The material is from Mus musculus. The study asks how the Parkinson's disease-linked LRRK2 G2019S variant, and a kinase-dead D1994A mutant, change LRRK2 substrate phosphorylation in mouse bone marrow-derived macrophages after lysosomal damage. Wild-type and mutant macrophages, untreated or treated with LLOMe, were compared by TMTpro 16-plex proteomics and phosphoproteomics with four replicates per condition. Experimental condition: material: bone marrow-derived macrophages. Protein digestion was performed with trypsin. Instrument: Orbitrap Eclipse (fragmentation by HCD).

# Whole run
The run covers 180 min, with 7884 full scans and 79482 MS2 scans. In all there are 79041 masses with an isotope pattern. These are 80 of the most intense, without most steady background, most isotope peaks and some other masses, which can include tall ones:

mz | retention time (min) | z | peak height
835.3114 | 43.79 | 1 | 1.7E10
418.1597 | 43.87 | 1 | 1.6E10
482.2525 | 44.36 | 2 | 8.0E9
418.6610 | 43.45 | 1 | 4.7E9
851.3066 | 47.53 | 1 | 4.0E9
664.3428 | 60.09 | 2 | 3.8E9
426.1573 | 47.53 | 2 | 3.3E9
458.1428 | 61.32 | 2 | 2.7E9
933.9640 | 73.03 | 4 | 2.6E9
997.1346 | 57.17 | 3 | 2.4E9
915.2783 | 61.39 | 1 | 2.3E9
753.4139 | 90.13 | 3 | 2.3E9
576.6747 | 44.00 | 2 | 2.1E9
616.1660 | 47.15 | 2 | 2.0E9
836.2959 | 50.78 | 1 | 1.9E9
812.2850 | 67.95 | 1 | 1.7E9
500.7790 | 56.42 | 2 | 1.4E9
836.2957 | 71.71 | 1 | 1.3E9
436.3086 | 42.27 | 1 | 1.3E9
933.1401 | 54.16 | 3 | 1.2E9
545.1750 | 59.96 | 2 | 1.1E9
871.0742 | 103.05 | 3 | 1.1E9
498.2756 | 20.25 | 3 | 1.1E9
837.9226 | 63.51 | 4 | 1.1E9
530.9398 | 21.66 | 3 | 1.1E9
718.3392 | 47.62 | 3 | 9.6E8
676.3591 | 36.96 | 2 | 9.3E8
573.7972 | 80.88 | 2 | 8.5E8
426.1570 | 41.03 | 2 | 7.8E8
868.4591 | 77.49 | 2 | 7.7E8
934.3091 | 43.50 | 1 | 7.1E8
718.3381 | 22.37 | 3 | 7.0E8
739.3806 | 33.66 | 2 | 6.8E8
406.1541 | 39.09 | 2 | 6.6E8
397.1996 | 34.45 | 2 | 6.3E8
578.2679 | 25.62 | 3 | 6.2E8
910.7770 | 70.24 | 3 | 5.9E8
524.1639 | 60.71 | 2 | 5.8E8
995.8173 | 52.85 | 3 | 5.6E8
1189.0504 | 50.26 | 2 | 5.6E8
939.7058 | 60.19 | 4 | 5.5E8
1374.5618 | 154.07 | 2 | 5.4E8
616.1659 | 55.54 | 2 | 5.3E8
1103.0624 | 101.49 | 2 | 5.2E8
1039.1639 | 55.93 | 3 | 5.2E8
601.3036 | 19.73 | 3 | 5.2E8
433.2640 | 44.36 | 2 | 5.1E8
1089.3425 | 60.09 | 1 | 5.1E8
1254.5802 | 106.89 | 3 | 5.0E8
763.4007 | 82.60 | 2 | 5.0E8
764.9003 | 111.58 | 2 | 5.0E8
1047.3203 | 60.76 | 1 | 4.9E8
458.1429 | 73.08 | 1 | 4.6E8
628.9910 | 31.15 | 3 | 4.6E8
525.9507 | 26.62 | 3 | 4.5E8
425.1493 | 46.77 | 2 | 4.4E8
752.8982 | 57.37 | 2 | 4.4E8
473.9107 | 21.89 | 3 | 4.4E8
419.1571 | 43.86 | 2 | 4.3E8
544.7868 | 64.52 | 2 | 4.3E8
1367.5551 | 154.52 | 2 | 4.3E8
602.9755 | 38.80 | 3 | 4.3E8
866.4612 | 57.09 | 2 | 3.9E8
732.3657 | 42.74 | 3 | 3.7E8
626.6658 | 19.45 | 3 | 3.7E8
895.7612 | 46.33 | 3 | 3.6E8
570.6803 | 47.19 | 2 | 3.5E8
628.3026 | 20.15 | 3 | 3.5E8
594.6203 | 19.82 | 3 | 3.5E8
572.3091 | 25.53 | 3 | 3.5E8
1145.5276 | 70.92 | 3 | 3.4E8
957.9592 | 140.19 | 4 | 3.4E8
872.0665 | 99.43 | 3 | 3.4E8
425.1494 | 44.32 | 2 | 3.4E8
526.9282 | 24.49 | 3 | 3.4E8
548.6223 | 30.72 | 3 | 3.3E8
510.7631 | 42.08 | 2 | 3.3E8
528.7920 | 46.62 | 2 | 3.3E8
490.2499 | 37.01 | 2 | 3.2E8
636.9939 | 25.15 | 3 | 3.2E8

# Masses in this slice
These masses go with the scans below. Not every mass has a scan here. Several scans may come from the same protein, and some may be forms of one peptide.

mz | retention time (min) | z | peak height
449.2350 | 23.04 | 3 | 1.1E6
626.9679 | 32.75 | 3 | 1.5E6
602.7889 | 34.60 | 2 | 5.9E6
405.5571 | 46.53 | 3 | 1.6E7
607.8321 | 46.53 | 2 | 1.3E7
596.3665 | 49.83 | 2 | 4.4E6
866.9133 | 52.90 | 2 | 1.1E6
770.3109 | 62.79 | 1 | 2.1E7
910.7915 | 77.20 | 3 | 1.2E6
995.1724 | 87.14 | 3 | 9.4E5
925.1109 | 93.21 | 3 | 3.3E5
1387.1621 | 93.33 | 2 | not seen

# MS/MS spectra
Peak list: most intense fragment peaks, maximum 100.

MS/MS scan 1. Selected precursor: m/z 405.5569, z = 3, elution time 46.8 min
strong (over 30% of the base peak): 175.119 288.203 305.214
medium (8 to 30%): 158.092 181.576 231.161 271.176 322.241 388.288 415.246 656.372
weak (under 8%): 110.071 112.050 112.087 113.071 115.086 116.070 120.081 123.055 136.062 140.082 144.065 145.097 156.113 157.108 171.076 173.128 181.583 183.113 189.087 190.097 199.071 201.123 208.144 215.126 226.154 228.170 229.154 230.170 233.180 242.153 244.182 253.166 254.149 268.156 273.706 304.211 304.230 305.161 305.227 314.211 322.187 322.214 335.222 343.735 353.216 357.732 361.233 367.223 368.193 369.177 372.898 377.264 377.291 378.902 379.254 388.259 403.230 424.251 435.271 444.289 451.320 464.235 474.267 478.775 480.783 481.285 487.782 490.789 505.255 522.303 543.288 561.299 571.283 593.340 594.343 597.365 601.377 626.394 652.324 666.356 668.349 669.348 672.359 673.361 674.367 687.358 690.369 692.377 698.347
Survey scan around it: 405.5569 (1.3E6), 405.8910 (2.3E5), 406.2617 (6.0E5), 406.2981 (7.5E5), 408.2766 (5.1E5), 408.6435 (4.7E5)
Sequences that fit:
#1 [TMTpro]-RLS[Phospho]ADLR 99%
Peak labels: 112.087 -> immonium R-NH3, 157.108 -> y1-H2O, 158.092 -> y1-NH3, 175.119 -> y1, 231.161 -> b1 2+, 271.176 -> y2-NH3, 288.203 -> y2, 305.214 -> intact tag, 322.214 -> b3-H3PO4 2+, 357.732 -> b4-H3PO4 2+, 372.898 -> prec-H3PO4 3+, 403.230 -> y3, 415.246 -> b5-H3PO4 2+, 464.235 -> b5 2+, 474.267 -> y4, 543.288 -> y5-H3PO4, 656.372 -> y6-H3PO4

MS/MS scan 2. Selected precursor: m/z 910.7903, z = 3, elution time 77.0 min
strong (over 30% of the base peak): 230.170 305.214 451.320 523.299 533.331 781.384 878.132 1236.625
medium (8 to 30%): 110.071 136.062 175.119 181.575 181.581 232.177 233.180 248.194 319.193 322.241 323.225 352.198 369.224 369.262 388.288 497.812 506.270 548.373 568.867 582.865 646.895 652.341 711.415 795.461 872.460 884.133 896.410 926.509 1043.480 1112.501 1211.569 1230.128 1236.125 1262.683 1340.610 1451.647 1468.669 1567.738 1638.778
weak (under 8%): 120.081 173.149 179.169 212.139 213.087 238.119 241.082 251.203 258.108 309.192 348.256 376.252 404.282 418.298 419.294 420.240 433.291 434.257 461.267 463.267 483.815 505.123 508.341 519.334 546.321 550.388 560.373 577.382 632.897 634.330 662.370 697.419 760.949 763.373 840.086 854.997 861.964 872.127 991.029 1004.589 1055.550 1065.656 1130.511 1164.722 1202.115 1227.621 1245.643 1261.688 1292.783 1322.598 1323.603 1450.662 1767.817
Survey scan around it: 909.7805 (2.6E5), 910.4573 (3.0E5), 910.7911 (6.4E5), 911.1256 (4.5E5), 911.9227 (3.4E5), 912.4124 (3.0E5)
Sequences that fit:
#1 [TMTpro]-K[TMTpro]QEAVQEVS[Phospho]FDEEPGPPR 99%
Peak labels: 120.081 -> immonium F, 175.119 -> y1, 258.108 -> int(QE), 305.214 -> intact tag, 352.198 -> y3-NH3, 369.224 -> y3, 369.262 -> b1 2+, 433.291 -> b2 2+, 497.812 -> b3 2+, 506.270 -> y5-NH3, 523.299 -> y5, 533.331 -> b4 2+, 582.865 -> b5 2+, 634.330 -> y6-H2O, 646.895 -> b6 2+, 652.341 -> y6, 711.415 -> b7 2+, 760.949 -> b8 2+, 763.373 -> y7-H2O, 781.384 -> y7, 795.461 -> b9-H3PO4 2+, 878.132 -> prec-H3PO4 3+, 896.410 -> y8, 926.509 -> b11-H3PO4 2+, 991.029 -> b12-H3PO4 2+, 1043.480 -> y9, 1055.550 -> b13-H3PO4 2+, 1065.656 -> b4, 1112.501 -> y10-H3PO4, 1164.722 -> b5, 1211.569 -> y11-H3PO4, 1292.783 -> b6, 1340.610 -> y12-H3PO4, 1468.669 -> y13-H3PO4, 1567.738 -> y14-H3PO4, 1638.778 -> y15-H3PO4, 1767.817 -> y16-H3PO4

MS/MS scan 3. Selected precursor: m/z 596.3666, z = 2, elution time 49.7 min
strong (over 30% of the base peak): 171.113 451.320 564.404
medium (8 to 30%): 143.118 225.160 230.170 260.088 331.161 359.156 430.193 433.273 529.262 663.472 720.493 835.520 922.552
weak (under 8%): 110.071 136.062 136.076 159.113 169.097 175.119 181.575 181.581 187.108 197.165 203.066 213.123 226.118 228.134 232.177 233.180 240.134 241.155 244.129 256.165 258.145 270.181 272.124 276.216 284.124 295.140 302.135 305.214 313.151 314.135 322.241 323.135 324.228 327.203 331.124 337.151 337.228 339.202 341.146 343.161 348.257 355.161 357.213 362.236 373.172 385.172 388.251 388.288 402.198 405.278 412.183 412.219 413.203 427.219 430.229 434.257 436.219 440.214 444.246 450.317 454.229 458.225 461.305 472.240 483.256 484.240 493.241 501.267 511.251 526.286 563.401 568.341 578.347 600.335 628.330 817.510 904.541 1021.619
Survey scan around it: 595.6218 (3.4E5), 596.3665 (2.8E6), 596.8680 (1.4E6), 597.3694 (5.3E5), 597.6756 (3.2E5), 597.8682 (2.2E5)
Sequences that fit: no reliable match

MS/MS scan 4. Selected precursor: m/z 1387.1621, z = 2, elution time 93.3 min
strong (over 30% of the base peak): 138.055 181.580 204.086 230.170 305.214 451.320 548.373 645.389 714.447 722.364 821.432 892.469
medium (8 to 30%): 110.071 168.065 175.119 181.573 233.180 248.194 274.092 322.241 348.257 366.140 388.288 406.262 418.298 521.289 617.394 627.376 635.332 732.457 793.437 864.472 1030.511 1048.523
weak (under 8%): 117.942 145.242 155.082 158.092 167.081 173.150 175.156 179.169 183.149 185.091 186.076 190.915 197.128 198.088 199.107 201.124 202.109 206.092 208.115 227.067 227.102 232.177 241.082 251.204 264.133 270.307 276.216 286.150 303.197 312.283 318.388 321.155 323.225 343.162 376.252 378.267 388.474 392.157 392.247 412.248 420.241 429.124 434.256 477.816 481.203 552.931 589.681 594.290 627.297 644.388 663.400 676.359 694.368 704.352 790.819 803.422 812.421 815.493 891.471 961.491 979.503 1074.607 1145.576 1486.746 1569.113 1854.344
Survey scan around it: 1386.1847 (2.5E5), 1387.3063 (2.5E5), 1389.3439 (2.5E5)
Sequences that fit:
#1 [TMTpro]-TDNSVASS[Phospho]PSSAISTATPS[Phospho]PK[TMTpro] 80%
#2 [TMTpro]-TDNSVASSPSS[Phospho]AISTATPS[Phospho]PK[TMTpro] 10%
#3 [TMTpro]-TDNSVASSPS[Phospho]SAISTATPS[Phospho]PK[TMTpro] 5%
Too few site-determining ions to place the modification firmly.
Peak labels (best match): 305.214 -> intact tag, 343.162 -> int(PSSA), 378.267 -> a1, 406.262 -> b1, 451.320 -> y1, 521.289 -> b2, 548.373 -> y2, 617.394 -> y3-H3PO4, 635.332 -> b3, 694.368 -> a4, 704.352 -> b4-H2O, 714.447 -> y4-H3PO4, 722.364 -> b4, 793.437 -> a5, 803.422 -> b5-H2O, 812.421 -> y4, 815.493 -> y5-H3PO4, 821.432 -> b5, 864.472 -> a6, 892.469 -> b6, 961.491 -> b7-H2O, 979.503 -> b7, 1048.523 -> b8-H3PO4, 1074.607 -> y8-H3PO4, 1145.576 -> b9-H3PO4

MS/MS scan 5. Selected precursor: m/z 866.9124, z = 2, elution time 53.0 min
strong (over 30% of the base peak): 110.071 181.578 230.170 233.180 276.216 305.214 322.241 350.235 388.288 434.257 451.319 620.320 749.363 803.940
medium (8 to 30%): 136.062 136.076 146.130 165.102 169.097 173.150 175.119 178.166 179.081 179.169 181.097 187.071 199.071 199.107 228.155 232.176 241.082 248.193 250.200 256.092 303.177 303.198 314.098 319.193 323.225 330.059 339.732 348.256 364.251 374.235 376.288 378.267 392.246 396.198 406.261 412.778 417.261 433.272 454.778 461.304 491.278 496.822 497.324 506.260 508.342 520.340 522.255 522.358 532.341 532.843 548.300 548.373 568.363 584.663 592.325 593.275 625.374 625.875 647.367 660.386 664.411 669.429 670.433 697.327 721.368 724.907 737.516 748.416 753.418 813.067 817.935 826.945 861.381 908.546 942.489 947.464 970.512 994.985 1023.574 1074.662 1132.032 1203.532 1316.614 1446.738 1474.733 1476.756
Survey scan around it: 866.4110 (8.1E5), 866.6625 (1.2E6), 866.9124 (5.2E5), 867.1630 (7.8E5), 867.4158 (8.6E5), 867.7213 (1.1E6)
Sequences that fit:
#1 [TMTpro]-EGTRS[Phospho]ADNTLER 75%
#2 [TMTpro]-EGTRSADNT[Phospho]LER 15%
Too few site-determining ions to place the modification firmly.
Peak labels (best match): 175.119 -> y1, 305.214 -> intact tag, 406.261 -> a1, 434.257 -> b1, 491.278 -> b2, 592.325 -> b3

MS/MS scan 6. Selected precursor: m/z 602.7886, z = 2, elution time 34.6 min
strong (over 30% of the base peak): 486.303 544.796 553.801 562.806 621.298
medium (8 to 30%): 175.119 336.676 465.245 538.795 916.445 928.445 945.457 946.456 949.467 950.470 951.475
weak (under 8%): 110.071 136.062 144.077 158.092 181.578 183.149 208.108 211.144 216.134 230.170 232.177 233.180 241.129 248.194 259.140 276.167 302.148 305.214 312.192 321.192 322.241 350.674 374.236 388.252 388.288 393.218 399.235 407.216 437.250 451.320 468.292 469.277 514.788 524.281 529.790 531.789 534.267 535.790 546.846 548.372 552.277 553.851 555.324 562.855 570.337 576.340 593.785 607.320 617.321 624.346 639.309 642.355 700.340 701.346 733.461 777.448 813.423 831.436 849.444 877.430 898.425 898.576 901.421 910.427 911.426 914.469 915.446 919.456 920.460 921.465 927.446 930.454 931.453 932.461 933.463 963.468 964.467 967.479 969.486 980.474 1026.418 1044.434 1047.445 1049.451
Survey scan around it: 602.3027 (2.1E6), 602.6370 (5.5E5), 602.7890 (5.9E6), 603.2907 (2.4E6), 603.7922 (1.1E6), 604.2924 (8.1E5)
Sequences that fit:
#1 [TMTpro]-C[Carbamidomethyl]SS[Phospho]PLTR 98%
Peak labels: 158.092 -> y1-NH3, 175.119 -> y1, 259.140 -> y2-NH3, 276.167 -> y2, 305.214 -> intact tag, 312.192 -> int(PLT), 437.250 -> a1, 465.245 -> b1, 468.292 -> y4-H2O, 469.277 -> y4-NH3, 486.303 -> y4, 524.281 -> a2, 534.267 -> b2-H2O, 552.277 -> b2, 553.801 -> prec-H3PO4 2+, 555.324 -> y5-H3PO4, 593.785 -> prec-H2O 2+, 621.298 -> b3-H3PO4, 642.355 -> y6-H3PO4, 831.436 -> b5-H3PO4

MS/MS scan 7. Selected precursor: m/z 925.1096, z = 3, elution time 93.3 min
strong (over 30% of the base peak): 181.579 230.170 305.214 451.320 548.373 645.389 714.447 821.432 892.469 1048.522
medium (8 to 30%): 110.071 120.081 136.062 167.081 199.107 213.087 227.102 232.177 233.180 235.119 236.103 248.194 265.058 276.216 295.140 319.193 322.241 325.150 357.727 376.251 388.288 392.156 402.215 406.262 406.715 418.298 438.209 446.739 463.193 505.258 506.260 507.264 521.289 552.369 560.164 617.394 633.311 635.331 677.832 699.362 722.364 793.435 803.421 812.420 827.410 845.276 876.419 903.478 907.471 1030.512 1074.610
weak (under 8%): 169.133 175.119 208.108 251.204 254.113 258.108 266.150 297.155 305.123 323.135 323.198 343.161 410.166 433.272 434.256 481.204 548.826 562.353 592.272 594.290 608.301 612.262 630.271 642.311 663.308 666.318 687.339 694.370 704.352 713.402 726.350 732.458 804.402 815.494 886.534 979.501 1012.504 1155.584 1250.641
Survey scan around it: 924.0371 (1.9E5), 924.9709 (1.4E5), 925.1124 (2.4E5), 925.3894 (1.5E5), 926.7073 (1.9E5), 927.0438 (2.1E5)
Sequences that fit:
#1 [TMTpro]-TDNSVASS[Phospho]PSSAISTATPS[Phospho]PK[TMTpro] 90%
Peak labels: 305.214 -> intact tag, 343.161 -> int(PSSA), 357.727 -> y4-H3PO4 2+, 406.262 -> b1, 406.715 -> y4 2+, 451.320 -> y1, 521.289 -> b2, 548.373 -> y2, 617.394 -> y3-H3PO4, 635.331 -> b3, 694.370 -> a4, 704.352 -> b4-H2O, 714.447 -> y4-H3PO4, 722.364 -> b4, 793.435 -> a5, 803.421 -> b5-H2O, 804.402 -> b5-NH3, 812.420 -> y4, 815.494 -> y5-H3PO4, 821.432 -> b5, 886.534 -> y6-H3PO4, 892.469 -> b6, 979.501 -> b7, 1048.522 -> b8-H3PO4, 1074.610 -> y8-H3PO4

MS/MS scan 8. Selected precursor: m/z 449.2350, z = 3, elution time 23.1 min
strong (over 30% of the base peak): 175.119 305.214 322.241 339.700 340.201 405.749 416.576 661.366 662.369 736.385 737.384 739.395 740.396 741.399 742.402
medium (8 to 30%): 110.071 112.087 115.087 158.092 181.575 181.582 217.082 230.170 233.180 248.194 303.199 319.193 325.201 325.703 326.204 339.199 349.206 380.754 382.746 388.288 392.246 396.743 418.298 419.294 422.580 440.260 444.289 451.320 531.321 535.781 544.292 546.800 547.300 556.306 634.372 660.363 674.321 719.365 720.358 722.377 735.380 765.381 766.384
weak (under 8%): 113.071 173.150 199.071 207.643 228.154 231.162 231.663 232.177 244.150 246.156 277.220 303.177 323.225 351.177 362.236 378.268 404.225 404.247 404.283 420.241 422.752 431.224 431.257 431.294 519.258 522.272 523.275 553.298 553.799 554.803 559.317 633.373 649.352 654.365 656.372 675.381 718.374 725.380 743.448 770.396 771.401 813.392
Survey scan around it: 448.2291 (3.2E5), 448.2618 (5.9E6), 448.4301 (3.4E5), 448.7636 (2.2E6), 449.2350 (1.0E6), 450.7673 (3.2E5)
Sequences that fit:
#1 [TMTpro]-LRSNS[Phospho]TGAR 80%
#2 [TMTpro]-LRS[Phospho]NSTGAR 10%
Too few site-determining ions to place the modification firmly.
Peak labels (best match): 112.087 -> immonium R-NH3, 158.092 -> y1-NH3, 175.119 -> y1, 246.156 -> y2, 303.177 -> y3, 305.214 -> intact tag, 404.225 -> y4, 416.576 -> prec-H3PO4 3+, 418.298 -> b1, 422.752 -> b5-H3PO4 2+, 674.321 -> y7-H3PO4

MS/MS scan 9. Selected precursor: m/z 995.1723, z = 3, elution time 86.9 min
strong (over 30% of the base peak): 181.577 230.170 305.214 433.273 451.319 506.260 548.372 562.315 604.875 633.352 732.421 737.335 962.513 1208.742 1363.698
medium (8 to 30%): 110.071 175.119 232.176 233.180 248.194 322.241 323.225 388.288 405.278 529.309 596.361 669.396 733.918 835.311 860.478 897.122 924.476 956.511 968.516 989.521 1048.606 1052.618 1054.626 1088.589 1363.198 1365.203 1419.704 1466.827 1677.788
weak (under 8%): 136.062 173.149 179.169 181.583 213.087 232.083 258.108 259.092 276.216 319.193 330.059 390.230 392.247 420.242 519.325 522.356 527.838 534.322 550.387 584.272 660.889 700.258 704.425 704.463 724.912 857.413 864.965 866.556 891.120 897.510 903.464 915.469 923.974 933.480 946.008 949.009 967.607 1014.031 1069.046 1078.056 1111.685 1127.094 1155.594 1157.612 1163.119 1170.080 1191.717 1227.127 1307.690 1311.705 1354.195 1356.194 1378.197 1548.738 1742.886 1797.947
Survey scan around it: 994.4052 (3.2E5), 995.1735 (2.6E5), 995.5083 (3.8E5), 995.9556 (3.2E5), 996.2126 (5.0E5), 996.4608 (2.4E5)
Sequences that fit:
#1 [TMTpro]-QEAVQEVS[Phospho]FDEEPGPPRGVPK[TMTpro] 99%
Peak labels: 258.108 -> int(QE), 259.092 -> int(EE), 305.214 -> intact tag, 405.278 -> a1, 433.273 -> b1, 451.319 -> y1, 519.325 -> y7-NH3 2+, 527.838 -> y7 2+, 534.322 -> a2, 548.372 -> y2, 562.315 -> b2, 596.361 -> y9-NH3 2+, 604.875 -> y9 2+, 633.352 -> b3, 660.889 -> y10-NH3 2+, 669.396 -> y10 2+, 704.425 -> a4, 704.463 -> y4, 724.912 -> y11-H2O 2+, 732.421 -> b4, 733.918 -> y11 2+, 860.478 -> b5, 864.965 -> y13 2+, 949.009 -> y15-H3PO4 2+, 962.513 -> prec-H3PO4 3+, 989.521 -> b6, 1088.589 -> b7, 1111.685 -> y8, 1127.094 -> y18-H3PO4 2+, 1157.612 -> b8-H3PO4, 1191.717 -> y9-NH3, 1208.742 -> y9, 1227.127 -> y20-H3PO4 2+, 1419.704 -> b10-H3PO4, 1466.827 -> y11, 1548.738 -> b11-H3PO4, 1677.788 -> b12-H3PO4, 1797.947 -> y14-H3PO4

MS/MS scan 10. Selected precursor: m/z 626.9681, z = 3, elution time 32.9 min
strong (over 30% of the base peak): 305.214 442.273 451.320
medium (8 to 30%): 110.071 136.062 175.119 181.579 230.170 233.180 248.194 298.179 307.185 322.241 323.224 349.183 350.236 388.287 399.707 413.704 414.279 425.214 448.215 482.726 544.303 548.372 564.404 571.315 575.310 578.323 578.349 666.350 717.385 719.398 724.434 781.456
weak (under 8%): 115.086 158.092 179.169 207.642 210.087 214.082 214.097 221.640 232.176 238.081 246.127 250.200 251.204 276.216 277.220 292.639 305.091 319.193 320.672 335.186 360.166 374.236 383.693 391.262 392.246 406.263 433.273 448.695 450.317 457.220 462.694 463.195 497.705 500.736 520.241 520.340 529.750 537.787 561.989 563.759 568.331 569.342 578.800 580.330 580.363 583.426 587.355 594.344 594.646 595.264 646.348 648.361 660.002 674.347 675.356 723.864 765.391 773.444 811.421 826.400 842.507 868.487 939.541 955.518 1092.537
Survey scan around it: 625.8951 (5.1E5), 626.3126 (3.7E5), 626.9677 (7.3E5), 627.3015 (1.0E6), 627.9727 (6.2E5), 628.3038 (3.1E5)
Sequences that fit:
#1 [TMTpro]-HES[Phospho]GESSGC[Carbamidomethyl]IK[TMTpro] 99%
Peak labels: 110.071 -> immonium H, 221.640 -> b1 2+, 305.091 -> int(SGC[Carbamidomethyl]), 305.214 -> intact tag, 320.672 -> b3-H3PO4 2+, 349.183 -> b4-H3PO4 2+, 413.704 -> b5-H3PO4 2+, 414.279 -> a1, 442.273 -> b1, 451.320 -> y1, 457.220 -> b6-H3PO4 2+, 462.694 -> b5 2+, 463.195 -> b5 2+ 13C, 500.736 -> b7-H3PO4 2+, 564.404 -> y2, 571.315 -> b2, 724.434 -> y3, 781.456 -> y4, 826.400 -> b5-H3PO4, 868.487 -> y5, 955.518 -> y6

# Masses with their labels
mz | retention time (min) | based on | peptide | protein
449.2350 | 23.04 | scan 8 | [TMTpro]-LRSNS[Phospho]TGAR (site uncertain) | Mast3
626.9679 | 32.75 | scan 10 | [TMTpro]-HES[Phospho]GESSGC[Carbamidomethyl]IK[TMTpro] | Phf20l1
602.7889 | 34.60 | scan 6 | [TMTpro]-C[Carbamidomethyl]SS[Phospho]PLTR | Phf20l1
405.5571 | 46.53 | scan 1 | [TMTpro]-RLS[Phospho]ADLR | Mast3
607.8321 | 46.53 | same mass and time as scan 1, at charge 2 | [TMTpro]-RLS[Phospho]ADLR | Mast3
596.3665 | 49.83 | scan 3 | unlabelled | -
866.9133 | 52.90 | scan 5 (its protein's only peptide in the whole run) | [TMTpro]-EGTRS[Phospho]ADNTLER (site uncertain) | Magi1 (rests on one peptide)
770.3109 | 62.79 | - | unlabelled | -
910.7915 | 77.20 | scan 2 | [TMTpro]-K[TMTpro]QEAVQEVS[Phospho]FDEEPGPPR | Mast3
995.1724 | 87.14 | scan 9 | [TMTpro]-QEAVQEVS[Phospho]FDEEPGPPRGVPK[TMTpro] | Mast3
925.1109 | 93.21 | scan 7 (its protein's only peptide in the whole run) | [TMTpro]-TDNSVASS[Phospho]PSSAISTATPS[Phospho]PK[TMTpro] | Kdm6a (rests on one peptide)
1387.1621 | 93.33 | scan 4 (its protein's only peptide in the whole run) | [TMTpro]-TDNSVASS[Phospho]PSSAISTATPS[Phospho]PK[TMTpro] (site uncertain) | Kdm6a (rests on one peptide)

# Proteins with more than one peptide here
- Scans 1, 2, 8 and 9: 4 peptides of Microtubule-associated serine/threonine-protein kinase 3 (Mast3, Q3U214). These scans cover residues 767-773, 864-872 and 1281-1302 of its 1321 residues.
- Scans 6 and 10: 2 peptides of PHD finger protein 20-like protein 1 (Phf20l1, Q8CCJ9). These scans cover residues 354-364 and 597-603 of its 1013 residues.